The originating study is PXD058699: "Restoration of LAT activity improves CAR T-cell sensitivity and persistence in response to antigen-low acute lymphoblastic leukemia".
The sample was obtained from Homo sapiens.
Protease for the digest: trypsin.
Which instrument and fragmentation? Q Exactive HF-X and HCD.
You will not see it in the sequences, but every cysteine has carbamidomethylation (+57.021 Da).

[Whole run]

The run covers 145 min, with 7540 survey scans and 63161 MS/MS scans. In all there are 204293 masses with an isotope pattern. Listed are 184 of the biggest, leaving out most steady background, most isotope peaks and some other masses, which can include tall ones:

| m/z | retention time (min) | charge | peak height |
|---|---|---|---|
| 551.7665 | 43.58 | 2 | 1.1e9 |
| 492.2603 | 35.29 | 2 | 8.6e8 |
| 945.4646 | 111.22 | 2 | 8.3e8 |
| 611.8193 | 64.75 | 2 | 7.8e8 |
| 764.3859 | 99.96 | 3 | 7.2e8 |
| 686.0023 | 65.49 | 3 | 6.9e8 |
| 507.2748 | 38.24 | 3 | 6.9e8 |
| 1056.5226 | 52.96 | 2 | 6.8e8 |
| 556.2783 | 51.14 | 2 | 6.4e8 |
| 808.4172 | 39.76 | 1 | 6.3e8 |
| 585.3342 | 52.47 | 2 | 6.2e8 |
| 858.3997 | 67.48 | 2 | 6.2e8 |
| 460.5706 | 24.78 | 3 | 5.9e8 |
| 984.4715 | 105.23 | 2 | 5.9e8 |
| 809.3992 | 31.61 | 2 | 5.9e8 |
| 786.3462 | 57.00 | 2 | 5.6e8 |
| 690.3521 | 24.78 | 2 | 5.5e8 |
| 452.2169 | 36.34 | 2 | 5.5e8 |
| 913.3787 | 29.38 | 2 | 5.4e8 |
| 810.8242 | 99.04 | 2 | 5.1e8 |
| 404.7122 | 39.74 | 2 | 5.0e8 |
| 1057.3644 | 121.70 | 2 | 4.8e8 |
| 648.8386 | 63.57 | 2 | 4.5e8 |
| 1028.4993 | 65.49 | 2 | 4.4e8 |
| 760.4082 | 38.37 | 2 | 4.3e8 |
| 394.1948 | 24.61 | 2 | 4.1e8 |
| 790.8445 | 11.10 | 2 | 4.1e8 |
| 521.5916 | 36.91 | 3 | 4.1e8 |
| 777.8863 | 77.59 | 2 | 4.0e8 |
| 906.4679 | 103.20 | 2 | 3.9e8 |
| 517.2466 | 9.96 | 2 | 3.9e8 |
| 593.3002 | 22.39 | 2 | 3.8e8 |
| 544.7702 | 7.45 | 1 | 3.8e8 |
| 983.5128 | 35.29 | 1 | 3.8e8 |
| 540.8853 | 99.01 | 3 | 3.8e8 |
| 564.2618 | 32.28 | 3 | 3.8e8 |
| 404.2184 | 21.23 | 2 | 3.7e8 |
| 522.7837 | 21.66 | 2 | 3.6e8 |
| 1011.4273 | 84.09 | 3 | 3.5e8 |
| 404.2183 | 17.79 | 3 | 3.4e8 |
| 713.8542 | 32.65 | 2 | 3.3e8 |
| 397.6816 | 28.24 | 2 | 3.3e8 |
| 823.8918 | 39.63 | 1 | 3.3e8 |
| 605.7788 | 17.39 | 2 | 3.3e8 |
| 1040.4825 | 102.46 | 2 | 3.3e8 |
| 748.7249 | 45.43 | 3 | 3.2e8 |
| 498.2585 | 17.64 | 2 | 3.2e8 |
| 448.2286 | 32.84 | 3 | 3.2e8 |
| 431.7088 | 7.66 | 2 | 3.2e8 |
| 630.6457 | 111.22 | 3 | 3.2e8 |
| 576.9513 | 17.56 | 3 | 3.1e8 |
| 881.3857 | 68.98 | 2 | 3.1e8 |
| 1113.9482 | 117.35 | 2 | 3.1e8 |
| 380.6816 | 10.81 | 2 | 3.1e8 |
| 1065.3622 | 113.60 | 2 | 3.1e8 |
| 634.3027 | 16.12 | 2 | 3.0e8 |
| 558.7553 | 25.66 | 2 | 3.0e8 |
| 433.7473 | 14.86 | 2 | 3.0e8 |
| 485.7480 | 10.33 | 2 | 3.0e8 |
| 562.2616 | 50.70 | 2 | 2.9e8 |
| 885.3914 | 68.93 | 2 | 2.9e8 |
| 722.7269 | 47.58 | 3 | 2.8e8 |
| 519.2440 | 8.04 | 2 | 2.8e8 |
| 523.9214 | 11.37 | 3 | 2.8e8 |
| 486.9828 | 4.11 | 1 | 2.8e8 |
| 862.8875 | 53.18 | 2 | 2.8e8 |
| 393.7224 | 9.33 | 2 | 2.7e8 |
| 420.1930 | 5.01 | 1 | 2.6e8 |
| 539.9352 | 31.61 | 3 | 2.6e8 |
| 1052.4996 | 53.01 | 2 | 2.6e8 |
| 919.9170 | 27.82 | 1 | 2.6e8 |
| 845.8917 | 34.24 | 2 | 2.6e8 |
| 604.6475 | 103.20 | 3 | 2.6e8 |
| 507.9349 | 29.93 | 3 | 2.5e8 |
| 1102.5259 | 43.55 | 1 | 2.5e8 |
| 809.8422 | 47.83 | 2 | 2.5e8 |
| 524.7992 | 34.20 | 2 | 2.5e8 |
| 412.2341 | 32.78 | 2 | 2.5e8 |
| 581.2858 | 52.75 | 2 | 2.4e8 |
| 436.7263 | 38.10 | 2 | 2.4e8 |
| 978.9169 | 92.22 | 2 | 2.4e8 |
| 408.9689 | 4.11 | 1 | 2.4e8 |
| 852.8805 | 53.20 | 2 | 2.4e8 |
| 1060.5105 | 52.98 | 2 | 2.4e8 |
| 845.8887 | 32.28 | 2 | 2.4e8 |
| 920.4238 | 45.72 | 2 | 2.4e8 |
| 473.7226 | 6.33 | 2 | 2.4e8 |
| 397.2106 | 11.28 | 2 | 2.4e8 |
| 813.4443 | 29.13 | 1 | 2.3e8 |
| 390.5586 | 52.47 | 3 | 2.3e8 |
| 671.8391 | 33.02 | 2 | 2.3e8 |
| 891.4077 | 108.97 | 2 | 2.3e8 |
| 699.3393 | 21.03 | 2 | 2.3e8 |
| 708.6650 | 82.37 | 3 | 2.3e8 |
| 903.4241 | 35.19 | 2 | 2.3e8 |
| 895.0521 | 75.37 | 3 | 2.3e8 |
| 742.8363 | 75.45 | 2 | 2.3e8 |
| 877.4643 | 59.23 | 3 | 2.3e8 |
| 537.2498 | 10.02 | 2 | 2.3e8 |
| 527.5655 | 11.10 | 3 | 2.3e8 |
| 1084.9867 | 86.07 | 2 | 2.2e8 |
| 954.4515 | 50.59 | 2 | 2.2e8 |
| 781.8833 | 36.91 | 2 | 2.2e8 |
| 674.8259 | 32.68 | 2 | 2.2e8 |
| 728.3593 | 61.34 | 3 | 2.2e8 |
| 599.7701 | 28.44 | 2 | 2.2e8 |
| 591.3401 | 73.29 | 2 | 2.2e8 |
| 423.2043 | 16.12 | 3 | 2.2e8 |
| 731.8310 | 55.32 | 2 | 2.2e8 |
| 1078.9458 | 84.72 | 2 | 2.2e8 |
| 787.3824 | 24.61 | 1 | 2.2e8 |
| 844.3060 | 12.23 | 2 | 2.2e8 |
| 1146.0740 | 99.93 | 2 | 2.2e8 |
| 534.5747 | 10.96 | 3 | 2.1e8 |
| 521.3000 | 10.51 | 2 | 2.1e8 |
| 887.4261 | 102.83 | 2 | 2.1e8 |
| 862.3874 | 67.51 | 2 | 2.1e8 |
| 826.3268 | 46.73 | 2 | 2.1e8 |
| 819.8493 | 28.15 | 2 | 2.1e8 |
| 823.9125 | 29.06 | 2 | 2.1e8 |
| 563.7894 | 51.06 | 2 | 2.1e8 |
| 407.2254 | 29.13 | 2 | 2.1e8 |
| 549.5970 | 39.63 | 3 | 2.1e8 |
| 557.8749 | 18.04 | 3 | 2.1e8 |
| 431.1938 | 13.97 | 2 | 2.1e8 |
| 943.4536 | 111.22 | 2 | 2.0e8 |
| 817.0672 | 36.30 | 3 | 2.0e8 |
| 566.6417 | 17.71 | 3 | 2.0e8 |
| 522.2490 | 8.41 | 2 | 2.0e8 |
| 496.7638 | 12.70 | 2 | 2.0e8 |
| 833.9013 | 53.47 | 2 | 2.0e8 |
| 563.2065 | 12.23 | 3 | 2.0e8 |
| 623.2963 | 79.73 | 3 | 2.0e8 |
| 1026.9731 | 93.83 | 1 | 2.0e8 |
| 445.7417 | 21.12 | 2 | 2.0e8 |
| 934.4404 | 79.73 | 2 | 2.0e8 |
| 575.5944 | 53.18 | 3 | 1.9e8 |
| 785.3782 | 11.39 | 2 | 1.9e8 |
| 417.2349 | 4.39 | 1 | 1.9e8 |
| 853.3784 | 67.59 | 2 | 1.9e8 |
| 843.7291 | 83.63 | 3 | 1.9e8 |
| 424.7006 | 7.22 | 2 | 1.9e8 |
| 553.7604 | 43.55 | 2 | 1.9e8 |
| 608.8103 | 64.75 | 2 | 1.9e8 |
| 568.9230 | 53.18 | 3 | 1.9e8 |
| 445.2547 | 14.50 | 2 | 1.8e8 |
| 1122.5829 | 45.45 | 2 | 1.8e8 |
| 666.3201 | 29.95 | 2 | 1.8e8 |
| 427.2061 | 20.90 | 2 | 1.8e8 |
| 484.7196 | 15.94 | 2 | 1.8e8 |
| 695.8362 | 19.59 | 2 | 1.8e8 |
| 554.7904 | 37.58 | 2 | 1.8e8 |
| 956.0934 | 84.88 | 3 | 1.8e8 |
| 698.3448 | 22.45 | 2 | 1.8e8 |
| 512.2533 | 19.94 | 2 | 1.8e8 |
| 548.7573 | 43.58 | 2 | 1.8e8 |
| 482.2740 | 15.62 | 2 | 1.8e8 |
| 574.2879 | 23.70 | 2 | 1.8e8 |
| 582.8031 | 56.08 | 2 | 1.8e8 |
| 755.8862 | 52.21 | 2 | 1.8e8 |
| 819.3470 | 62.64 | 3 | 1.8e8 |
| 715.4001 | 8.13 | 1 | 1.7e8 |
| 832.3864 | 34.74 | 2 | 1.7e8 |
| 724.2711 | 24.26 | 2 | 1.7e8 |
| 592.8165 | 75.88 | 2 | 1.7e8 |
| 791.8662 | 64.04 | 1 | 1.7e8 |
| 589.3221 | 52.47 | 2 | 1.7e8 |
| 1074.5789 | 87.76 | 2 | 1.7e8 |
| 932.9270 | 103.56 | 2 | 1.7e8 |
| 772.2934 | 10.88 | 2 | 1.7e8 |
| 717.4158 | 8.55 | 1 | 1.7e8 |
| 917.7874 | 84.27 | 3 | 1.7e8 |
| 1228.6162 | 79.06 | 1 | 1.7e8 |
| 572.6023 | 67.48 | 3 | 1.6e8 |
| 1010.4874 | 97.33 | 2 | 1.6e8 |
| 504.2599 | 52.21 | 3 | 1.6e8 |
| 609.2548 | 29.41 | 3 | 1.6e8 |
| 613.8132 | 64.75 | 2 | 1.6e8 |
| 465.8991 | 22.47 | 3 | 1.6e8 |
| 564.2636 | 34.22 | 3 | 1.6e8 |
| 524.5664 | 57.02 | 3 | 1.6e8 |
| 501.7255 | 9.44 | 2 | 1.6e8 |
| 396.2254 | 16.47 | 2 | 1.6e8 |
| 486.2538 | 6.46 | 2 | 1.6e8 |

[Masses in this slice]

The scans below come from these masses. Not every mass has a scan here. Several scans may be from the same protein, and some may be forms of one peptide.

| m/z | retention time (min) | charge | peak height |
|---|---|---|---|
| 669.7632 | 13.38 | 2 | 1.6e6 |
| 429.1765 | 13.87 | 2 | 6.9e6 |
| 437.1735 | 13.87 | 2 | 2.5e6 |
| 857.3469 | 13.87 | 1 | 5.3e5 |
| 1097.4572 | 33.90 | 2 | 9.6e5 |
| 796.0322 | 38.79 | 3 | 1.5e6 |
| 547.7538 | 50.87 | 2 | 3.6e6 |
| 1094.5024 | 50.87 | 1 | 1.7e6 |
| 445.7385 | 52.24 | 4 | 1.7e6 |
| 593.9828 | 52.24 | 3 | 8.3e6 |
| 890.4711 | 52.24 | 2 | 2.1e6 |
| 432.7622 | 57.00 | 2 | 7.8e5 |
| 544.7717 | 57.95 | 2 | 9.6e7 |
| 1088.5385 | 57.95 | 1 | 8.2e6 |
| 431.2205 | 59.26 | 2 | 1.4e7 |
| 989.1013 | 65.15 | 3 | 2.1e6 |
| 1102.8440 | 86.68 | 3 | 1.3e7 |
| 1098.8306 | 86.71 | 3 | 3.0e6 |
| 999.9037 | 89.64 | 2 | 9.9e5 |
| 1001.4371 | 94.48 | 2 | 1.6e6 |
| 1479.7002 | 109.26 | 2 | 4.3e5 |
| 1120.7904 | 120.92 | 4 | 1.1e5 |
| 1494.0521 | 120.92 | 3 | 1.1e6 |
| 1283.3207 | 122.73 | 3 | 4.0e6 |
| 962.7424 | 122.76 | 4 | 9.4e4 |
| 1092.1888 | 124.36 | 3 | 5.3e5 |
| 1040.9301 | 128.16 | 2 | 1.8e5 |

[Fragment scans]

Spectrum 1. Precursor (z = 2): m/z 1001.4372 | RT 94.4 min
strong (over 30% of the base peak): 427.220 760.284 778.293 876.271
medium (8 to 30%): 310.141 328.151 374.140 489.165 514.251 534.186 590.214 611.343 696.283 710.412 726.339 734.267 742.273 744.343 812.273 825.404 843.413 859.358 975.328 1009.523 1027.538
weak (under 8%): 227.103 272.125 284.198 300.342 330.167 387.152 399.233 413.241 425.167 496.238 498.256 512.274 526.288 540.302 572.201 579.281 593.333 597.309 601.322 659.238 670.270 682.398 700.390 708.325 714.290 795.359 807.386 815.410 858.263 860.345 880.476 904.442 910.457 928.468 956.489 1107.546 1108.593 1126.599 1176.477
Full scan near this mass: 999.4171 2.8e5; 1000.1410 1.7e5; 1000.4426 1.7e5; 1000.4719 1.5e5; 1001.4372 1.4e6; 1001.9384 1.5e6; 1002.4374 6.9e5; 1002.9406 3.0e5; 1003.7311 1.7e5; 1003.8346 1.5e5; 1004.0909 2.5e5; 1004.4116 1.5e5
Best match: LAVPTEVSTEVPEM[+15.9949]DTS[+79.9663]T (prob. 0.55); else LAVPTEVSTEVPEM[+15.9949]DT[+79.9663]ST (prob. 0.30); else LAVPTEVSTEVPEM[+15.9949]DTST[+79.9663] (prob. 0.05)
Source protein: Zinc finger protein 593 (ZNF593, O00488)
Peak identities for the first candidate:
y7 876.271
b3 284.198
b6 611.343
b7 710.412
b10 1027.538
b11 1126.599
y7-98 778.293
y7-64 812.273
y7-18 858.263
b6-18 593.333
b9-18 880.476
b10-18 1009.523
b11-18 1108.593
internal-PTE-18 310.141
internal-PTE 328.151
internal-TEV 330.167
internal-PEM[+15.9949] 374.140
internal-VPTE 427.220
internal-PEM[+15.9949]D 489.165
internal-PTEVS 514.251
internal-PEM[+15.9949]DT 590.214

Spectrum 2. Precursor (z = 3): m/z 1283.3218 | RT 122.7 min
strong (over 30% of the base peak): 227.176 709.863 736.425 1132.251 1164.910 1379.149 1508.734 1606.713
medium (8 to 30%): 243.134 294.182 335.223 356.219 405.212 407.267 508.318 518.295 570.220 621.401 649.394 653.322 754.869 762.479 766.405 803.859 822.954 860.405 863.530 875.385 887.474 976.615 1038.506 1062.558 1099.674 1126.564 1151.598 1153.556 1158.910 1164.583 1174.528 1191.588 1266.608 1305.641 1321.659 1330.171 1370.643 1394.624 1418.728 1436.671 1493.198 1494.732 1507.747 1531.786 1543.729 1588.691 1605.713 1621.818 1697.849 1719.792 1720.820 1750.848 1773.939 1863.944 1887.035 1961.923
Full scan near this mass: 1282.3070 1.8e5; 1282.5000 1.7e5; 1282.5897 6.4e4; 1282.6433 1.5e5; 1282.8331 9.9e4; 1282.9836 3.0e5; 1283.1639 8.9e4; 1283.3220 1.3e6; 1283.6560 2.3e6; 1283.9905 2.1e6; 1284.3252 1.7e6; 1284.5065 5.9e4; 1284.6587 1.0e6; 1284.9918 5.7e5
Best match: LLEPPVLTLDPNDENLILEIPDEK[+4.0251]EEATSNS[+79.9663]PSK[+4.0251] (prob. 0.80); else LLEPPVLTLDPNDENLILEIPDEK[+4.0251]EEATS[+79.9663]NSPSK[+4.0251] (prob. 0.05)
Source protein: Isoform 16 of Transcription initiation factor TFIID subunit 1 (TAF1, P21675-16) (or a close relative)
Peak identities for the first candidate:
y3 335.223
y8 875.385
y12 1394.624
y14 1606.713
y14^2 803.859
y15 1719.792
y15^2 860.405
y17 1961.923
y24^2 1379.149
y25^2 1436.671
y26^2 1493.198
y27^2 1543.729
y31^3 1164.910
b2 227.176
b3 356.219
b6 649.394
b7 762.479
b8 863.530
b9 976.615
b16 1773.939
b17 1887.035
y5-98 518.295
y14-98 1508.734
y14-18 1588.691
y14-98^2 754.869
y15-98 1621.818
y16-98 1750.848
y17-98 1863.944
y24-98^2 1330.171
y24-17^2 1370.643
y27-98^2 1494.732
a6 621.401
internal-LE 243.134
internal-PPV 294.182
internal-PPVL 407.267
internal-PPVLT 508.318
internal-PNDEN 570.220

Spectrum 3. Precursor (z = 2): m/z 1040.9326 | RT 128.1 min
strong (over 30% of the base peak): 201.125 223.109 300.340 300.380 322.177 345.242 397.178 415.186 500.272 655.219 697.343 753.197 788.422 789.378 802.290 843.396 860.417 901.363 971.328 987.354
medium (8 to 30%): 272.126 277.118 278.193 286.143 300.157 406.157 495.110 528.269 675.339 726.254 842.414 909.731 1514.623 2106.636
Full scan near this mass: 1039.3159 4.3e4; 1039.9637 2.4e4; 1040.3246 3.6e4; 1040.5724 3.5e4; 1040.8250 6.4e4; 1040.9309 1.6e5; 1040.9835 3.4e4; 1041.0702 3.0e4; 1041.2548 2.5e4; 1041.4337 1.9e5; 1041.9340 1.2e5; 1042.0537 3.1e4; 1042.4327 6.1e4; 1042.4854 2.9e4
Best match: EVADIFNAPS[+79.9663]DDEEFVGF (prob. 0.99)
Source protein: Cell division cycle-associated 7-like protein (CDCA7L, Q96GN5)
Peak identities:
y2 223.109
y3 322.177
b3 300.157
b4 415.186
b5 528.269
b6 675.339
b7 789.378
b8 860.417
b4-18 397.178
b8-18 842.414
b8-17 843.396
b14-98 1514.623
a2 201.125
a5 500.272
internal-VAD 286.143
internal-PS[+79.9663]DDEE 753.197

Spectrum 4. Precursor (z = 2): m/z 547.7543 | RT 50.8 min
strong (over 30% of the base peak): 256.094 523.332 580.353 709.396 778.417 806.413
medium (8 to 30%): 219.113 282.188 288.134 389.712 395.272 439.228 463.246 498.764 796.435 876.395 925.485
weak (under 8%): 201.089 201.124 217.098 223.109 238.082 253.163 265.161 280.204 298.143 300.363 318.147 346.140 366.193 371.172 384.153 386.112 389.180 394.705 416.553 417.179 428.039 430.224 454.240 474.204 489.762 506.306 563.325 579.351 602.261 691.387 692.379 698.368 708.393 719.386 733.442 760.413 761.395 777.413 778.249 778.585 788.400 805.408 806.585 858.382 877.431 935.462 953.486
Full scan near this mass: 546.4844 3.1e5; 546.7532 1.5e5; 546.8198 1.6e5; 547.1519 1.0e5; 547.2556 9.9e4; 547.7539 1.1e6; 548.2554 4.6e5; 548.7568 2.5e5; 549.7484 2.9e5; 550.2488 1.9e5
Best match: AFS[+79.9663]EGQITR[+6.0201] (prob. 0.99)
Source protein: Cell division cycle-associated 7-like protein (CDCA7L, Q96GN5)
Peak identities:
y2 282.188
y3 395.272
y4 523.332
y5 580.353
y6 709.396
y7 876.395
b2 219.113
b3 386.112
y2-17 265.161
y4-17 506.306
y4-18^2 253.163
y5-17 563.325
y6-18 691.387
y7-98 778.417
y7-18 858.382
y7-98^2 389.712
y8-98 925.485
y8-98^2 463.246
b3-98 288.134
b4-98 417.179
b5-98 474.204
b6-98 602.261
precursor-98^2 498.764

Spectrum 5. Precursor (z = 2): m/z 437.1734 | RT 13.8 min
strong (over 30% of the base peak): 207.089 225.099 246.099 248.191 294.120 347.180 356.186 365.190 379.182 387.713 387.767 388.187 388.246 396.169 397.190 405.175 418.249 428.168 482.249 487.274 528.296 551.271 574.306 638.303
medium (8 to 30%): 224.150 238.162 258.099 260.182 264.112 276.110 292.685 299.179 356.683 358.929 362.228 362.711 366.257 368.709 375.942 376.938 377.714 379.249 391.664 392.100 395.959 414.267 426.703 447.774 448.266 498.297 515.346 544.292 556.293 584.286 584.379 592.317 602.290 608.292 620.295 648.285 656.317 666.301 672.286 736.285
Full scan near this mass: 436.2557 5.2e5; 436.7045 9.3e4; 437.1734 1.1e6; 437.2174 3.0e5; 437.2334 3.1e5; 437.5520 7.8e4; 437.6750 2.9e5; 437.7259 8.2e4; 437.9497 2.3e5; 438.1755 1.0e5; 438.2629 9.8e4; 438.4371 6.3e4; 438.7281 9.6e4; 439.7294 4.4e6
Best match: HSS[+79.9663]PM[+15.9949]GR[+6.0201] (prob. 0.95)
Source protein: CAP-Gly domain-containing linker protein 2 (CLIP2, Q9UDT6)
Peak identities:
y2 238.162
y4 482.249
y6 736.285
b2 225.099
b3 392.100
y5-98 551.271
y6-98 638.303
y6-64 672.286
b2-18 207.089
b3-98 294.120
precursor-98^2 388.187
precursor-64^2 405.175
precursor-18^2 428.168

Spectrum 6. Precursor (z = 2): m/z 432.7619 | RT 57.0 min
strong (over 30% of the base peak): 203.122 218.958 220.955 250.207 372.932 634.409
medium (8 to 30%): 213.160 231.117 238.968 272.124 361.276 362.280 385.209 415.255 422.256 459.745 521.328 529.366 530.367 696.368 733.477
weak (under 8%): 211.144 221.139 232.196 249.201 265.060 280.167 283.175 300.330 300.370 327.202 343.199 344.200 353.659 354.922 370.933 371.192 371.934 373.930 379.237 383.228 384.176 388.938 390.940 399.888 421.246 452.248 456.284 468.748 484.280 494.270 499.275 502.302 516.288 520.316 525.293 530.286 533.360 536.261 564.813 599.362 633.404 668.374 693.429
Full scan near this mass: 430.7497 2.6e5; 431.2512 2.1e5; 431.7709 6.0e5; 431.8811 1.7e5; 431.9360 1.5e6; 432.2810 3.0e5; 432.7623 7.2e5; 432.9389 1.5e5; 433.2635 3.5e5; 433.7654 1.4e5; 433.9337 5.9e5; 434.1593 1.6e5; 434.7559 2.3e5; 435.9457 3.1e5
Best match: MVLVGDVK[+4.0251] (prob. 0.99)
Source protein: Ribose-phosphate pyrophosphokinase 1 (PRPS1, P60891) (or a close relative)
Peak identities:
y2 250.207
y4 422.256
y5 521.328
y6 634.409
y7 733.477
b2 231.117
b3 344.200
y2-18 232.196
a2 203.122
internal-VGD 272.124
internal-VGDV 371.192
internal-LVGD 385.209

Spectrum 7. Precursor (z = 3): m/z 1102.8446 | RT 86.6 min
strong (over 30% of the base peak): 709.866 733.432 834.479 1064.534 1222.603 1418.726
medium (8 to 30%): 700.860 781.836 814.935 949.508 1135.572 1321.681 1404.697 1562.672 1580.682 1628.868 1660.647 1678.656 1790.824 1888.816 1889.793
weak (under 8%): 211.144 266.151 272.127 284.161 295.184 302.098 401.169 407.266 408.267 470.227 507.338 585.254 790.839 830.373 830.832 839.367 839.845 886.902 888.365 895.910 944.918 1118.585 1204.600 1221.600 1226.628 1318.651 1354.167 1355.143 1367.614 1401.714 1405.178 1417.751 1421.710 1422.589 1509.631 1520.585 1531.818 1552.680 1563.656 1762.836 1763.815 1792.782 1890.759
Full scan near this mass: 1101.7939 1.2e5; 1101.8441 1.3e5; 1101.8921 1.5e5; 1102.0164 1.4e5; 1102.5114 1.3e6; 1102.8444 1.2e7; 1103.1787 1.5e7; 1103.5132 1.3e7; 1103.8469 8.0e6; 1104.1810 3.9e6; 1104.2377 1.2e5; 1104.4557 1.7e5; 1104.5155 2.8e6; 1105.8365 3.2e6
Best match: VDGETAS[+79.9663]DSESR[+6.0201]AESAPLPVSADDTPEVLNR[+6.0201] (prob. 0.95)
Source protein: Phosphatidate cytidylyltransferase 2 (CDS2, O95674)
Peak identities:
y2 295.184
y3 408.267
y4 507.338
y6 733.432
y7 834.479
y8 949.508
y9 1064.534
y10 1135.572
y11 1222.603
y12 1321.681
y13 1418.726
y13^2 709.866
y14 1531.818
y15 1628.868
y15^2 814.935
y21^2 1118.585
y23^2 1226.628
b3 272.127
b4 401.169
b14 1520.585
b16 1678.656
b16^2 839.845
b17^2 888.365
b18 1888.816
y11-18 1204.600
y13-17 1401.714
y13-18^2 700.860
y25-98^2 1318.651
y26-98^2 1354.167
y27-98^2 1404.697
b15-98 1509.631
b16-98 1580.682
b16-18 1660.647
b16-98^2 790.839
b16-18^2 830.832
b17-98^2 839.367
b18-98 1790.824
b18-98^2 895.910
internal-PL 211.144
internal-PVS-18 266.151
internal-PVS 284.161
internal-DGE 302.098
internal-PLPV 407.266
internal-PVSAD 470.227
internal-PVSADD 585.254

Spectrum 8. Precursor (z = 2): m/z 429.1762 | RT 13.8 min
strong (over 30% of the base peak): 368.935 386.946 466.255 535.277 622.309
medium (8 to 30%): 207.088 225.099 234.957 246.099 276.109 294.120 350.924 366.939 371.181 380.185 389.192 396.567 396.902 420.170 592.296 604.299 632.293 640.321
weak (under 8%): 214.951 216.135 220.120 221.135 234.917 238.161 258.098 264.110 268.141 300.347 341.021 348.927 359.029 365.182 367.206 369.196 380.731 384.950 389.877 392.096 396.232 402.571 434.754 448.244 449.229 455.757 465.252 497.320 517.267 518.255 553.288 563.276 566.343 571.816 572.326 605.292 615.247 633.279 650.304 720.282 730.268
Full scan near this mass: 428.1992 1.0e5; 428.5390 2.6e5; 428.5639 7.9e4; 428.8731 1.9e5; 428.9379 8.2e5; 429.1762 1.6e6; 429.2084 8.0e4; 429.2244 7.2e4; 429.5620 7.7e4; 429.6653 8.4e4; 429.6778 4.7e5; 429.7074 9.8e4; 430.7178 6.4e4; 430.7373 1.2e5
Compared with scan 5, the neutral mass is about 15.99 Da lighter. Shared peaks include scan 5's b2, b3 and y2. Shifted by that mass: scan 5's y4 to 466.255, y6 to 720.282.
Best match: HSS[+79.9663]PMGR[+6.0201] (prob. 0.99)
Source protein: CAP-Gly domain-containing linker protein 2 (CLIP2, Q9UDT6)
Peak identities:
y2 238.161
y4 466.255
y6 720.282
b2 225.099
b3 392.096
y2-17 221.135
y4-18 448.244
y4-17 449.229
y5-98 535.277
y5-18 615.247
y5-98^2 268.141
y6-98 622.309
b2-18 207.088
b3-98 294.120
precursor-98^2 380.185
precursor-18^2 420.170

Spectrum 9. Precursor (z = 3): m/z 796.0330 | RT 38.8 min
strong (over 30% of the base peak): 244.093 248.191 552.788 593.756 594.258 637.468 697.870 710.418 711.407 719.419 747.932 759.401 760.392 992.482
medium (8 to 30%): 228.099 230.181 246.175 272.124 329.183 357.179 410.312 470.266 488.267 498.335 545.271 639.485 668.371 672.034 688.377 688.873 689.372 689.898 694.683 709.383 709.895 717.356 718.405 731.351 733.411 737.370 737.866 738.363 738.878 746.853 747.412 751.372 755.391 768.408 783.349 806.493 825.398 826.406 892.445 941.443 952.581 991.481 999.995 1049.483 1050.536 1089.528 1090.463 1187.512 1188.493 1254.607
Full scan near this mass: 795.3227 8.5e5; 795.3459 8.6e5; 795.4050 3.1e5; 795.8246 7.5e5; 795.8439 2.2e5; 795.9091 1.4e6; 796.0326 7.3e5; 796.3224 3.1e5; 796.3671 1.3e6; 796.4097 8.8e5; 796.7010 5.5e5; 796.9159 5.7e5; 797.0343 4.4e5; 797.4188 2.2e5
Best match: TSTGSASSSAAVAASS[+79.9663]K[+4.0251]EGS[+79.9663]PLHK[+4.0251] (prob. 0.25); else TSTGSASSSAAVAAS[+79.9663]SK[+4.0251]EGS[+79.9663]PLHK[+4.0251] (prob. 0.20); else TSTGSASSSAAVAAS[+79.9663]S[+79.9663]K[+4.0251]EGSPLHK[+4.0251] (prob. 0.05)
Source protein: CAP-Gly domain-containing linker protein 2 (CLIP2, Q9UDT6), if the peptide is right
Peak identities for the first candidate:
y4 498.335
y18^2 941.443
y18-98^2 892.445
y21-98^2 999.995
b3-18 272.124

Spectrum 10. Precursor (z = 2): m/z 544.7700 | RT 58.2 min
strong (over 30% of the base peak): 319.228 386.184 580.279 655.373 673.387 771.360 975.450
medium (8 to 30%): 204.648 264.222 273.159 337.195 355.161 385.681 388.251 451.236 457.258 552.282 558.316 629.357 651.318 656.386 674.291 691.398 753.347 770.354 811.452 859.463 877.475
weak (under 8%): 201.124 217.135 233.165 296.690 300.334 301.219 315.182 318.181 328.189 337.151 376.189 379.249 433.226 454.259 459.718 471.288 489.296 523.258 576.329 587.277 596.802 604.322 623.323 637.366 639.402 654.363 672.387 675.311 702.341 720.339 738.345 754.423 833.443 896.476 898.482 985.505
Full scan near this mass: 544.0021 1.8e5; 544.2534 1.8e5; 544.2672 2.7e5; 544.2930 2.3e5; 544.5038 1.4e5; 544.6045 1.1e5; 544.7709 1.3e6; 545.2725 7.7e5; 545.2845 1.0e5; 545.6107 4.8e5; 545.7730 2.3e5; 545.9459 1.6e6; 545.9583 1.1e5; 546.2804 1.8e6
Best match: IGFPSTS[+79.9663]PAK[+4.0251] (prob. 0.90); else IGFPST[+79.9663]SPAK[+4.0251] (prob. 0.05)
Source protein: CAP-Gly domain-containing linker protein 2 (CLIP2, Q9UDT6)
Peak identities for the first candidate:
y3 319.228
y5 587.277
y7 771.360
y7^2 386.184
y8^2 459.718
y9 975.450
b3 318.181
y3-18 301.219
y4-98 388.251
y5-98 489.296
y6-98 576.329
y7-98 673.387
y7-18 753.347
y7-98^2 337.195
y9-98 877.475

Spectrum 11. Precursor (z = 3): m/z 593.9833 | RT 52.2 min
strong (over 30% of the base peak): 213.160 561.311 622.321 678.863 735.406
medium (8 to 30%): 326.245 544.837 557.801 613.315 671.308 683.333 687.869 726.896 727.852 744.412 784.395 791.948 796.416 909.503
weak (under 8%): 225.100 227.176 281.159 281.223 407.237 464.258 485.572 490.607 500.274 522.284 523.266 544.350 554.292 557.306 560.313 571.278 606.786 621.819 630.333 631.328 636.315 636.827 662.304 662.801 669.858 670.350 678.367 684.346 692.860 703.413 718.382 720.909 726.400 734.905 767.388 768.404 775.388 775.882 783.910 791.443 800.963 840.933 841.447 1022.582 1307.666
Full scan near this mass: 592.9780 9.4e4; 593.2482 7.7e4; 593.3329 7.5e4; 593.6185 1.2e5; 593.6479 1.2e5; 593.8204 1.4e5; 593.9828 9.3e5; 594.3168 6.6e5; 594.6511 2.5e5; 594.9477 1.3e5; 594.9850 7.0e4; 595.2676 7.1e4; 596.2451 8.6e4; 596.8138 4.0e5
Best match: VLLLEANR[+6.0201]HS[+79.9663]PGPER[+6.0201] (prob. 0.99)
Source protein: CAP-Gly domain-containing linker protein 2 (CLIP2, Q9UDT6)
Peak identities:
y3 407.237
y4 464.258
y5 561.311
y5^2 281.159
y10^2 606.786
y11^2 671.308
y12^2 727.852
y12^3 485.572
y13^2 784.395
y13^3 523.266
y14^2 840.933
b2 213.160
b3 326.245
y6-98 630.333
y7-98 767.388
y9-98^2 522.284
y10-98^2 557.801
y11-98^2 622.321
y11-18^2 662.304
y11-17^2 662.801
y12-98^2 678.863
y13-98^2 735.406
y13-18^2 775.388
y13-17^2 775.882
y14-98^2 791.948
internal-LL 227.176

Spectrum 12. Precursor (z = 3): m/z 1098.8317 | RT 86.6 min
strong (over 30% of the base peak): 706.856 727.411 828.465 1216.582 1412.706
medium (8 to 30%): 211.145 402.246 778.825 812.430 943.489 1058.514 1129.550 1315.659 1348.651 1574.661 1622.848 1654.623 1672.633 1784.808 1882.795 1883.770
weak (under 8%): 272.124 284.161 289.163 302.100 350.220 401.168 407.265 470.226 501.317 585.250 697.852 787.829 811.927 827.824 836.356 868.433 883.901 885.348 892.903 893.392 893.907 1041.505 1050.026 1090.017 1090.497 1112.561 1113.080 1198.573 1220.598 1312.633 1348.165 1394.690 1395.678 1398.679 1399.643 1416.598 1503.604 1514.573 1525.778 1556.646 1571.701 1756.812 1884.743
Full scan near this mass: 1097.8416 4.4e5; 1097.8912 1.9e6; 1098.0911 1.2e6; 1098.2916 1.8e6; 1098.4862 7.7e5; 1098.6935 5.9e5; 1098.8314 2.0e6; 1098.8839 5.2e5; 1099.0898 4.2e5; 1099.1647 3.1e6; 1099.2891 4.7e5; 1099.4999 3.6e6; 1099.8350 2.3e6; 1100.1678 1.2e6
Compared with scan 7, this peptide measures about 12.04 Da lighter. The peaks in common include scan 7's b3 and b4. Shifted by that mass, divided by the ion's charge: that scan's y21^2 to 1112.561, y23^2 to 1220.598.
Best match: VDGETAS[+79.9663]DSESRAESAPLPVSADDTPEVLNR (prob. 0.85); else VDGETASDS[+79.9663]ESRAESAPLPVSADDTPEVLNR (prob. 0.10); else VDGET[+79.9663]ASDSESRAESAPLPVSADDTPEVLNR (prob. 0.05)
Source protein: Phosphatidate cytidylyltransferase 2 (CDS2, O95674)
Peak identities for the first candidate:
y2 289.163
y3 402.246
y4 501.317
y6 727.411
y7 828.465
y8 943.489
y9 1058.514
y10 1129.550
y11 1216.582
y12 1315.659
y13 1412.706
y13^2 706.856
y14 1525.778
y15 1622.848
y15^2 811.927
y21^2 1112.561
y23^2 1220.598
b3 272.124
b4 401.168
b14 1514.573
b16 1672.633
b17^2 885.348
b18 1882.795
y11-18 1198.573
y13-18 1394.690
y13-17 1395.678
y13-18^2 697.852
y25-98^2 1312.633
y26-98^2 1348.165
y27-98^2 1398.679
b14-98 1416.598
b15-98 1503.604
b16-98 1574.661
b16-18 1654.623
b16-98^2 787.829
b16-18^2 827.824
b17-98^2 836.356
b18-98 1784.808
b18-98^2 892.903
internal-PL 211.145
internal-PVS 284.161
internal-DGE 302.100
internal-PLPV 407.265
internal-PVSAD 470.226
internal-PVSADD 585.250
y15^2 M+1 812.430

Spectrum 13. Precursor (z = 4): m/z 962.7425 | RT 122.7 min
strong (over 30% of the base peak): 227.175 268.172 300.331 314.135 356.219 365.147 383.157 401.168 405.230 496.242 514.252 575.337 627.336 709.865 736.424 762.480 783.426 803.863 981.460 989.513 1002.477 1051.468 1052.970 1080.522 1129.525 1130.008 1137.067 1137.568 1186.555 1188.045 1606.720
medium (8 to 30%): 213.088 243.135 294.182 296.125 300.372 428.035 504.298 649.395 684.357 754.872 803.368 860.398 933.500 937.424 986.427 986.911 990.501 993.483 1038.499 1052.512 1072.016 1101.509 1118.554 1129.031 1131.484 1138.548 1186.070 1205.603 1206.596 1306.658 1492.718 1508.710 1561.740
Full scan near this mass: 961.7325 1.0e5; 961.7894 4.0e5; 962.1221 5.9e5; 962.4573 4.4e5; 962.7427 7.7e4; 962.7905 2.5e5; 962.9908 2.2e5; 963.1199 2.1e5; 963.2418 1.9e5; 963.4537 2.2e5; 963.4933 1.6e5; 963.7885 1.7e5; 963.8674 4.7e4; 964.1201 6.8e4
Best match: LLEPPVLTLDPNDENLILEIPDEK[+4.0251]EEATSNS[+79.9663]PSK[+4.0251] (prob. 0.20); else LLEPPVLTLDPNDENLILEIPDEK[+4.0251]EEATSNSPS[+79.9663]K[+4.0251] (prob. 0.20); else LLEPPVLTLDPNDENLILEIPDEK[+4.0251]EEAT[+79.9663]SNSPSK[+4.0251] (prob. 0.10); else LLEPPVLTLDPNDENLILEIPDEK[+4.0251]EEATS[+79.9663]NSPSK[+4.0251] (prob. 0.10)
Source protein: Isoform 16 of Transcription initiation factor TFIID subunit 1 (TAF1, P21675-16) (or a close relative), if the peptide is right
Peak identities for the first candidate:
y14 1606.720
y14^2 803.863
y15^2 860.398
y17^2 981.460
b2 227.175
b3 356.219
b6 649.395
b7 762.480
y9-18 986.427
y14-98 1508.710
y14-98^2 754.872

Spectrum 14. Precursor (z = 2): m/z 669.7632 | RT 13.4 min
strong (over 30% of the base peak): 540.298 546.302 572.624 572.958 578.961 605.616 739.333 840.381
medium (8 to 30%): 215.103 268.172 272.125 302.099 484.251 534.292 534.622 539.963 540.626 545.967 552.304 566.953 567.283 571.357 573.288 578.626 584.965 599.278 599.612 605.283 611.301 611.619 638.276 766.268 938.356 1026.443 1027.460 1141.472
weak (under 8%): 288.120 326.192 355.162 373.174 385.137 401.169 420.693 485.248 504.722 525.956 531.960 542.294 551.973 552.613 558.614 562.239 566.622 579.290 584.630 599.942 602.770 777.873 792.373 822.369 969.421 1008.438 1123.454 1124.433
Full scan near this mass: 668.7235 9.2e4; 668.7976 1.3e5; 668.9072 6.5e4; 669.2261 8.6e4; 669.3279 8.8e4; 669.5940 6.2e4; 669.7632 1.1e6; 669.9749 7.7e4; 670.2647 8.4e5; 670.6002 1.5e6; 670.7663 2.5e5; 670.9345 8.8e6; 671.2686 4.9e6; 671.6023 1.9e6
Best match: VDGETAS[+79.9663]DSESR[+6.0201] (prob. 0.99)
Source protein: Phosphatidate cytidylyltransferase 2 (CDS2, O95674)
Peak identities:
y2 268.172
y4 484.251
y5 599.278
y6 766.268
y8 938.356
y10 1124.433
b2 215.103
b3 272.125
b4 401.169
y7-98 739.333
y8-98 840.381
y8-98^2 420.693
y9-98 969.421
y10-98 1026.443
y11-98 1141.472
a4 373.174
internal-GET 288.120
internal-DGE 302.099

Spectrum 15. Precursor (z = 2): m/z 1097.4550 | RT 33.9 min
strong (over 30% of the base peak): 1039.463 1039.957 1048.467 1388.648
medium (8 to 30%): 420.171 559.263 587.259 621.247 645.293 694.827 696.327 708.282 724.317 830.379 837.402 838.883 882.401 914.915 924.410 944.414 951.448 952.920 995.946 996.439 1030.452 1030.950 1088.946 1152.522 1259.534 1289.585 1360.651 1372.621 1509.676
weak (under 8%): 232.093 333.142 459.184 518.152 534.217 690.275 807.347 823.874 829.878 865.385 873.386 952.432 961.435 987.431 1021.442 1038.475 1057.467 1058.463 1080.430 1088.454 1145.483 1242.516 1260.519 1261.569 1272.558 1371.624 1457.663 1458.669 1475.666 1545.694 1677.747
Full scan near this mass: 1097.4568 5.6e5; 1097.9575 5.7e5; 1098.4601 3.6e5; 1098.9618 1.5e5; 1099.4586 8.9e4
Best match: TSFNHHINSNHVSSNSTGS[+79.9663]S (prob. 0.55); else TSFNHHINSNHVSSNSTGSS[+79.9663] (prob. 0.25); else TSFNHHINSNHVSSNST[+79.9663]GSS (prob. 0.10); else TSFNHHINSNHVSSNS[+79.9663]TGSS (prob. 0.05)
Source protein: G protein-coupled receptor kinase 5 (GRK5, P34947)
Peak identities for the first candidate:
y5 518.152
b5 587.259
b6 724.317
b7 837.402
b8 951.448
b9 1038.475
b10 1152.522
b11 1289.585
b11^2 645.293
b12 1388.648
b12^2 694.827
b13 1475.666
b15^2 838.883
b16^2 882.401
b18^2 961.435
y3-98 232.093
y4-98 333.142
y5-98 420.171
y6-98 534.217
y7-98 621.247
y8-98 708.282
y9-98 807.347
y10-98 944.414
y11-98 1058.463
y12-98 1145.483
y13-98 1259.534
y14-98 1372.621
y15-98 1509.676
y16-98^2 823.874
b9-17 1021.442
b11-17 1272.558
b12-17 1371.624
b13-18 1457.663
b13-17 1458.669
b14-17 1545.694
b15-18^2 829.878
b15-17^2 830.379
b16-18^2 873.386
b17-17^2 924.410
b18-18^2 952.432
b18-17^2 952.920
b19-98^2 995.946
a5 559.263
a6 696.327
a12 1360.651
precursor-98^2 1048.467
precursor-18^2 1088.454
precursor-17^2 1088.946
b19-98^2 M+1 996.439

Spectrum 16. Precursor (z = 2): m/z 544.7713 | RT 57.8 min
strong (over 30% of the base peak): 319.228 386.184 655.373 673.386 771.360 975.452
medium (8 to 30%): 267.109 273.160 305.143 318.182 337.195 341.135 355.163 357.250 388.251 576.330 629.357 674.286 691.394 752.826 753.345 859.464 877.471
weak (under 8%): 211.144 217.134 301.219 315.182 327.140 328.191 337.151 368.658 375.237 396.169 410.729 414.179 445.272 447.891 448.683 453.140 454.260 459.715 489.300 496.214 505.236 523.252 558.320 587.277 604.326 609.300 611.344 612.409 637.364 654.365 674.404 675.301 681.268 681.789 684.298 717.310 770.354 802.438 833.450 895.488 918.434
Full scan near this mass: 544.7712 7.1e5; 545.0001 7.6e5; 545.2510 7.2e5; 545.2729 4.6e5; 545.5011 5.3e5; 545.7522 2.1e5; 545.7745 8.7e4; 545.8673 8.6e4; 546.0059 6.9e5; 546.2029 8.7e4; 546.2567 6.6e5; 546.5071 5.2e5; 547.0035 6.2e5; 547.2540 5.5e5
The same precursor as scan 10 and at about the same time. Recurring here: that scan's b3, y3, y5, y7, y7^2, y8^2 and y9.
Best match: IGFPSTS[+79.9663]PAK[+4.0251] (prob. 0.90); else IGFPST[+79.9663]SPAK[+4.0251] (prob. 0.05)
Source protein: CAP-Gly domain-containing linker protein 2 (CLIP2, Q9UDT6)
Peak identities for the first candidate:
y3 319.228
y5 587.277
y7 771.360
y7^2 386.184
y8 918.434
y8^2 459.715
y9 975.452
b3 318.182
y3-18 301.219
y4-98 388.251
y5-98 489.300
y6-98 576.330
y7-98 673.386
y7-18 753.345
y7-98^2 337.195
y8-98^2 410.729
y9-98 877.471
internal-PSTS[+79.9663] 453.140

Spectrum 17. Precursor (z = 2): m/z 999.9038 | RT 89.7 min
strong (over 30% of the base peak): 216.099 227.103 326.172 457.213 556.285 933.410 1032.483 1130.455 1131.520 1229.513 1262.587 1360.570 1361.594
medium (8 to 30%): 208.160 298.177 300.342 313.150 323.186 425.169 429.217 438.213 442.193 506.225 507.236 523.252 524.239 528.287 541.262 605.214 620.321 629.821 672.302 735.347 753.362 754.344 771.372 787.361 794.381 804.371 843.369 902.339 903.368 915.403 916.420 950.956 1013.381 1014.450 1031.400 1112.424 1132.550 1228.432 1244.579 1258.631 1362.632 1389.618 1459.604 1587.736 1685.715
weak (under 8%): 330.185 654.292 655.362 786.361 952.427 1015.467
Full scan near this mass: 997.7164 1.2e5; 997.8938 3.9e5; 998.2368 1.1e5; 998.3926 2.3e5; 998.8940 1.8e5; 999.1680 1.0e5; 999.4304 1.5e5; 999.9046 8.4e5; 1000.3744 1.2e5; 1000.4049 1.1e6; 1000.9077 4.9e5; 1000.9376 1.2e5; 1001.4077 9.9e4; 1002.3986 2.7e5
Best match: TNPEVMVVES[+79.9663]DLS[+79.9663]DDGK[+4.0251] (prob. 0.99)
Source protein: Cell division cycle-associated 7-like protein (CDCA7L, Q96GN5)
Peak identities:
y2 208.160
y3 323.186
y4 438.213
y5 605.214
y10 1228.432
b2 216.099
b3 313.150
b4 442.193
b5 541.262
b6 672.302
b7 771.372
y5-98 507.236
y6-98 620.321
y7-98 735.347
y8-98 902.339
y10-98 1130.455
y11-98 1229.513
y12-98 1360.570
y15-98 1685.715
y15-98^2 843.369
b4-17 425.169
b5-18 523.252
b5-17 524.239
b6-18 654.292
b7-18 753.362
b7-17 754.344
internal-PE 227.103
internal-PEV 326.172
internal-VMV 330.185
internal-PEVM 457.213

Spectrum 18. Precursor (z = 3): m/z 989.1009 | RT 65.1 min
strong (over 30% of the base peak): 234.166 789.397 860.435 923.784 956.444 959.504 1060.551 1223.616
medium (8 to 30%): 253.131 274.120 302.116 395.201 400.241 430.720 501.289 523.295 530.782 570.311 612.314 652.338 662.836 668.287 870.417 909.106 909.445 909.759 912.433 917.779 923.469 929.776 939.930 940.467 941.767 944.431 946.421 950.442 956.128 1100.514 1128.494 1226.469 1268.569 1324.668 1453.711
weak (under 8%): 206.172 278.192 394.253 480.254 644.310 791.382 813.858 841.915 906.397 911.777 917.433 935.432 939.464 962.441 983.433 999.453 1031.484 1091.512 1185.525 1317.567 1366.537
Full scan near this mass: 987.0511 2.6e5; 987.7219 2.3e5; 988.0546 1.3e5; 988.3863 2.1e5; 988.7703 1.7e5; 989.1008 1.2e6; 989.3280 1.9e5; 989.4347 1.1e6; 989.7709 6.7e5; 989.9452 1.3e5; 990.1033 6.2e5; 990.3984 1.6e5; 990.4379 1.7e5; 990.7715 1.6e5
Best match: R[+6.0201]APS[+79.9663]TS[+79.9663]PSFEGTQETYTVAHEENVR[+6.0201] (prob. 0.75); else R[+6.0201]APST[+79.9663]S[+79.9663]PSFEGTQETYTVAHEENVR[+6.0201] (prob. 0.15)
Source protein: MAPK regulated corepressor interacting protein 2 (MCRIP2, Q9BUT9)
Peak identities for the first candidate:
y3 394.253
y4 523.295
y5 652.338
y6 789.397
y6^2 395.201
y7 860.435
y7^2 430.720
y8 959.504
y8^2 480.254
y9 1060.551
y9^2 530.782
y10 1223.616
y10^2 612.314
y11 1324.668
y11^2 662.836
y12 1453.711
y13^2 791.382
y14^2 841.915
y15^2 870.417
y19^2 1100.514
b2 234.166
b10 1226.469
y19-18^2 1091.512
y23-98^2 1317.567
b4-98 400.241
b5-98 501.289
b6-98 668.287
b9-98 999.453
b10-98 1128.494
b12-18 1366.537
a2 206.172
precursor-98^3 956.444
precursor-17^3 983.433

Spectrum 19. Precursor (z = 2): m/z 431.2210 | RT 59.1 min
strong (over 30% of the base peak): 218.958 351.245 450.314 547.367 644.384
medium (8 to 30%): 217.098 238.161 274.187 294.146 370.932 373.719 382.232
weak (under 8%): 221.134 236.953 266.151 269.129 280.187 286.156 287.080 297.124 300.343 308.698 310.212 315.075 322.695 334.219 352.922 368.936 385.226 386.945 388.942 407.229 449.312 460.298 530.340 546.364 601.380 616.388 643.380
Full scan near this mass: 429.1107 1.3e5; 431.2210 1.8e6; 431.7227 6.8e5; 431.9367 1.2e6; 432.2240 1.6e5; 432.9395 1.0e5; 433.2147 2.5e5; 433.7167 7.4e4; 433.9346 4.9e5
Best match: FS[+79.9663]PVLGR[+6.0201] (prob. 0.99)
Source protein: Aladin (AAAS, Q9NRG9)
Peak identities:
y2 238.161
y3 351.245
y4 450.314
y5 547.367
y5^2 274.187
b2 315.075
y2-17 221.134
y3-17 334.219
y5-17 530.340
y6-98 616.388
y6-98^2 308.698
b2-98 217.098
a2 287.080
precursor-98^2 382.232
internal-PVL 310.212

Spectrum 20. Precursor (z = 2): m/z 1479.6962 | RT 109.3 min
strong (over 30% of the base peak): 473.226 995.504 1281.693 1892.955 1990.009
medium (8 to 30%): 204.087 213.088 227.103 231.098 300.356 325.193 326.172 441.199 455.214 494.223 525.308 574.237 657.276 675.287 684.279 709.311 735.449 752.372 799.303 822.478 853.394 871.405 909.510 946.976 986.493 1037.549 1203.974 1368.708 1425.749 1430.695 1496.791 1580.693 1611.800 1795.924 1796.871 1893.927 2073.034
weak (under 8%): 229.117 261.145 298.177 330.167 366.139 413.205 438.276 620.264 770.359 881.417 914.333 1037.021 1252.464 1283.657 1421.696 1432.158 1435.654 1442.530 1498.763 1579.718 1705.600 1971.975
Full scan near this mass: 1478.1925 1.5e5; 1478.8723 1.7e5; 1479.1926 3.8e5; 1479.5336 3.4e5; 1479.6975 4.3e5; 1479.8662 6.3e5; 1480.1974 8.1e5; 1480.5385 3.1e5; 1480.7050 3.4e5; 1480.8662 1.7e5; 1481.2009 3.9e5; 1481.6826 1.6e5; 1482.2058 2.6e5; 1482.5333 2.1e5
Best match: TEVEDTLT[+79.9663]PPPSDAGSPFQSSPLSLGSR[+6.0201] (prob. 0.99)
Source protein: Sterol regulatory element-binding protein 1 (SREBF1, P36956)
Peak identities:
y3 325.193
y4 438.276
y5 525.308
y7 735.449
y8 822.478
y9 909.510
y12 1281.693
y13 1368.708
y14 1425.749
y15 1496.791
y16 1611.800
y19 1892.955
y19^2 946.976
y20 1990.009
y20^2 995.504
b2 231.098
b3 330.167
b5 574.237
b6 675.287
y20-18 1971.975
y20-18^2 986.493
y21-98 2073.034
y21-98^2 1037.021
b2-18 213.088
b4-18 441.199
b6-18 657.276
b7-18 770.359
b8-98 871.405
b14-98 1435.654
b16-98 1579.718
precursor-98^2 1430.695
internal-EV 229.117
internal-SPL 298.177
internal-PPPSD 494.223

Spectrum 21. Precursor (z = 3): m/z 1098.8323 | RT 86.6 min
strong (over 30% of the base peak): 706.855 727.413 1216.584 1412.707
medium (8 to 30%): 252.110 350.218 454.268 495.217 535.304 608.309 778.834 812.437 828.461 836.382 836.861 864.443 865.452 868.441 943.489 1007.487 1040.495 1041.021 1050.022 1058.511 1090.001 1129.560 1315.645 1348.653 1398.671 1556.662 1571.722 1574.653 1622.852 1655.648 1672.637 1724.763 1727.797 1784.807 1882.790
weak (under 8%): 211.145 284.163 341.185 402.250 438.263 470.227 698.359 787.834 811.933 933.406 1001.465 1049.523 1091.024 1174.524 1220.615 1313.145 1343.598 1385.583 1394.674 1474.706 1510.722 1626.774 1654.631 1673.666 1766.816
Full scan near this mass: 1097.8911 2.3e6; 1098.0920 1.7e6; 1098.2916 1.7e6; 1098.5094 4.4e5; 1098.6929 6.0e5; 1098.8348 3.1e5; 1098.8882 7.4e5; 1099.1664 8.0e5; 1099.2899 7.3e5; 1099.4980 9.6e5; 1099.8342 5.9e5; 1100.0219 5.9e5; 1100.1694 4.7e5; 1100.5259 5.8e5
Best match: VDGETAS[+79.9663]DSESRAESAPLPVSADDTPEVLNR (prob. 0.45); else VDGET[+79.9663]ASDSESRAESAPLPVSADDTPEVLNR (prob. 0.30); else VDGETASDS[+79.9663]ESRAESAPLPVSADDTPEVLNR (prob. 0.05); else VDGETASDSES[+79.9663]RAESAPLPVSADDTPEVLNR (prob. 0.05)
Source protein: Phosphatidate cytidylyltransferase 2 (CDS2, O95674)
Peak identities for the first candidate:
y3 402.250
y6 727.413
y7 828.461
y8 943.489
y9 1058.511
y10 1129.560
y11 1216.584
y12 1315.645
y13 1412.707
y13^2 706.855
y15 1622.852
y15^2 811.933
y23^2 1220.615
b16 1672.637
b18 1882.790
y9-18 1040.495
y13-18 1394.674
y27-98^2 1398.671
b16-98 1574.653
b16-18 1654.631
b16-98^2 787.834
b18-98 1784.807
internal-PL 211.145
internal-PVS 284.163
internal-PVSAD 470.227
y15^2 M+1 812.437
b16-18 M+1 1655.648

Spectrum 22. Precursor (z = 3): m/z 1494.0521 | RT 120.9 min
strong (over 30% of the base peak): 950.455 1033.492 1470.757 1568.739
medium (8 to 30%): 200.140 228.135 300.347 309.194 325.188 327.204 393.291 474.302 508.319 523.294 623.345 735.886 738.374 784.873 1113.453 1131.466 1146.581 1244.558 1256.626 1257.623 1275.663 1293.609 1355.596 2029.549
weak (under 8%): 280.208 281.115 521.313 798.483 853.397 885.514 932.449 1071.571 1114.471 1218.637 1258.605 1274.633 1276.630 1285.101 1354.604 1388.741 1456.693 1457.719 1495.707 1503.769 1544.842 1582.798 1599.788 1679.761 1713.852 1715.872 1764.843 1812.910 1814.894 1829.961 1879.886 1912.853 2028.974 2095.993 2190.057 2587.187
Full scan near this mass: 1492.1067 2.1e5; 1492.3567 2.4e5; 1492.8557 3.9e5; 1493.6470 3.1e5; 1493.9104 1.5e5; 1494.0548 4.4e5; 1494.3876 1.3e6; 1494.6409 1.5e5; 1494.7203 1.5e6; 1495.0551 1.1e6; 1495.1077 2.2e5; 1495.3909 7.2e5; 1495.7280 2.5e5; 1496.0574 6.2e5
Best match: QVVPPFK[+4.0251]PNISGEFGLDNFDSQFTNEPVQLT[+79.9663]PDDDDIVR[+6.0201] (prob. 0.99)
Source protein: Protein kinase C iota type (PRKCI, P41743)
Peak identities:
y2 280.208
y3 393.291
y4 508.319
y5 623.345
y6 738.374
y7 853.397
y8 950.455
y9 1131.466
y10 1244.558
y13 1568.739
y13^2 784.873
y16 1912.853
y35^2 2028.974
b2 228.135
b3 327.204
b5 521.313
b14 1544.842
b17 1829.961
b26^2 1456.693
y8-18 932.449
y9-98 1033.492
y9-18 1113.453
y10-98 1146.581
y11-98 1274.633
y11-18 1354.604
y11-17 1355.596
y13-98 1470.757
y13-98^2 735.886
y14-98 1599.788
y14-18 1679.761
y15-98 1713.852
y16-98 1814.894
b3-18 309.194
a2 200.140
internal-PNI 325.188
internal-PPFK[+4.0251] 474.302

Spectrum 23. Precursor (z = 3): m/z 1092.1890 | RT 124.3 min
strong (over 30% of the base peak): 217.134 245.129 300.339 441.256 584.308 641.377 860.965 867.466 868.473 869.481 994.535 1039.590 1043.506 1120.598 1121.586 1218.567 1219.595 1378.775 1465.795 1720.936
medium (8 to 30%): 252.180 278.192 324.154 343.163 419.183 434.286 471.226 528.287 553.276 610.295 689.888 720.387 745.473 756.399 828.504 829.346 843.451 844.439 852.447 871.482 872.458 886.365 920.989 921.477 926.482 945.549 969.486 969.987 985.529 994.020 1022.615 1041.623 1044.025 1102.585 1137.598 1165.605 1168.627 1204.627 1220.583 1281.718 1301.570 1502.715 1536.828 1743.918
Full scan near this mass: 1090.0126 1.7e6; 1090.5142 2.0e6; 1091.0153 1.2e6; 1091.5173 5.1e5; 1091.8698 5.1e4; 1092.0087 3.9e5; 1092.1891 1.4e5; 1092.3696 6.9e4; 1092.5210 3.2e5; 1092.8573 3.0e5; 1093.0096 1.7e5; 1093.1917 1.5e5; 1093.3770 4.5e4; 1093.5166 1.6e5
Best match: TTCSSGS[+79.9663]ALGPGAGAAQPSASPLEGLLDLSYPR[+6.0201] (prob. 0.20); else TTCS[+79.9663]SGSALGPGAGAAQPSASPLEGLLDLSYPR[+6.0201] (prob. 0.20); else T[+79.9663]TCSSGSALGPGAGAAQPSASPLEGLLDLSYPR[+6.0201] (prob. 0.20); else TTCSS[+79.9663]GSALGPGAGAAQPSASPLEGLLDLSYPR[+6.0201] (prob. 0.15)
Source protein: CKLF-like MARVEL transmembrane domain-containing protein 7 (CMTM7, Q96FZ5), if the peptide is right
Peak identities for the first candidate:
y2 278.192
y3 441.256
y4 528.287
y5 641.377
y6 756.399
y7 869.481
y9 1039.590
y10 1168.627
y11 1281.718
y12 1378.775
y12^2 689.888
y13 1465.795
y14 1536.828
y16 1720.936
y16^2 860.965
y24^2 1165.605
y7-17 852.447
internal-PSAS 343.163

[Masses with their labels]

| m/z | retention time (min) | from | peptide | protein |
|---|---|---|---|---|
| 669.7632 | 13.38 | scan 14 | VDGETAS[+79.9663]DSESR[+6.0201] | CDS2 |
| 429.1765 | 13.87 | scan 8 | HSS[+79.9663]PMGR[+6.0201] | CLIP2 |
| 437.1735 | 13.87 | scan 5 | HSS[+79.9663]PM[+15.9949]GR[+6.0201] | CLIP2 |
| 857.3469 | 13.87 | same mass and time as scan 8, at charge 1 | HSS[+79.9663]PMGR[+6.0201] | CLIP2 |
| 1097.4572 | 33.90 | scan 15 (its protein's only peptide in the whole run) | TSFNHHINSNHVSSNSTGS[+79.9663]S (site uncertain) | GRK5 (rests on one peptide) |
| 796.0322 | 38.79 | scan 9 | TSTGSASSSAAVAASS[+79.9663]K[+4.0251]EGS[+79.9663]PLHK[+4.0251] (only a guess) | CLIP2, if the peptide is right |
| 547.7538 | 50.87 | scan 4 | AFS[+79.9663]EGQITR[+6.0201] | CDCA7L |
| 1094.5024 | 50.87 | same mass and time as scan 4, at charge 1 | AFS[+79.9663]EGQITR[+6.0201] | CDCA7L |
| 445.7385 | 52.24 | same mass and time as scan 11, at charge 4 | VLLLEANR[+6.0201]HS[+79.9663]PGPER[+6.0201] | CLIP2 |
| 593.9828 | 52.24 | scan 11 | VLLLEANR[+6.0201]HS[+79.9663]PGPER[+6.0201] | CLIP2 |
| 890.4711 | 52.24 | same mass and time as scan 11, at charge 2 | VLLLEANR[+6.0201]HS[+79.9663]PGPER[+6.0201] | CLIP2 |
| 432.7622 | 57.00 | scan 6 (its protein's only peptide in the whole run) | MVLVGDVK[+4.0251] | PRPS1 (or a close relative) (rests on one peptide) |
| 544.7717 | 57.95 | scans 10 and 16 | IGFPSTS[+79.9663]PAK[+4.0251] (site uncertain) | CLIP2 |
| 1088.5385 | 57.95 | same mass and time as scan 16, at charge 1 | IGFPSTS[+79.9663]PAK[+4.0251] (site uncertain) | CLIP2 |
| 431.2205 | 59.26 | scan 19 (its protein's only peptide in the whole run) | FS[+79.9663]PVLGR[+6.0201] | AAAS (rests on one peptide) |
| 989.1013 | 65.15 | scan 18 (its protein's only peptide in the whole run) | R[+6.0201]APS[+79.9663]TS[+79.9663]PSFEGTQETYTVAHEENVR[+6.0201] (site uncertain) | MCRIP2 (rests on one peptide) |
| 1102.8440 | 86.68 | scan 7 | VDGETAS[+79.9663]DSESR[+6.0201]AESAPLPVSADDTPEVLNR[+6.0201] | CDS2 |
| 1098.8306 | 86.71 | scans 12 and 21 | VDGETAS[+79.9663]DSESRAESAPLPVSADDTPEVLNR (site uncertain) | CDS2 |
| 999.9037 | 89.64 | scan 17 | TNPEVMVVES[+79.9663]DLS[+79.9663]DDGK[+4.0251] | CDCA7L |
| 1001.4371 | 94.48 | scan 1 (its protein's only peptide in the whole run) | LAVPTEVSTEVPEM[+15.9949]DTS[+79.9663]T (site uncertain) | ZNF593 (rests on one peptide) |
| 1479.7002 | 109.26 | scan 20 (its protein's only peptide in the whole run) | TEVEDTLT[+79.9663]PPPSDAGSPFQSSPLSLGSR[+6.0201] | SREBF1 (rests on one peptide) |
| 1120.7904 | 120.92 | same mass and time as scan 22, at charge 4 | QVVPPFK[+4.0251]PNISGEFGLDNFDSQFTNEPVQLT[+79.9663]PDDDDIVR[+6.0201] | PRKCI |
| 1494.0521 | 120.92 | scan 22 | QVVPPFK[+4.0251]PNISGEFGLDNFDSQFTNEPVQLT[+79.9663]PDDDDIVR[+6.0201] | PRKCI |
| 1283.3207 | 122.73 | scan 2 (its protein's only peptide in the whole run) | LLEPPVLTLDPNDENLILEIPDEK[+4.0251]EEATSNS[+79.9663]PSK[+4.0251] (site uncertain) | TAF1 (or a close relative) (rests on one peptide) |
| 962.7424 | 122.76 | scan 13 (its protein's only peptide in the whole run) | LLEPPVLTLDPNDENLILEIPDEK[+4.0251]EEATSNS[+79.9663]PSK[+4.0251] (only a guess) | TAF1 (or a close relative), if the peptide is right (rests on one peptide) |
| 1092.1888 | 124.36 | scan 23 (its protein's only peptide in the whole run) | TTCSSGS[+79.9663]ALGPGAGAAQPSASPLEGLLDLSYPR[+6.0201] (only a guess) | CMTM7, if the peptide is right (rests on one peptide) |
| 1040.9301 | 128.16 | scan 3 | EVADIFNAPS[+79.9663]DDEEFVGF | CDCA7L |

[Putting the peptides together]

- Scans 3, 4 and 17: 3 peptides of Cell division cycle-associated 7-like protein (CDCA7L, Q96GN5). These scans cover residues 12-29, 96-112 and 259-267 of its 454 residues.
- Scans 5, 8, 10, 11 and 16: 3 peptides of CAP-Gly domain-containing linker protein 2 (CLIP2, Q9UDT6). These scans cover residues 16-22, 288-297 and 914-928 of its 1046 residues. Scan 9 may belong here too.
- Scans 7, 12, 14 and 21: 2 peptides of Phosphatidate cytidylyltransferase 2 (CDS2, O95674). These scans cover residues 27-57 of its 445 residues.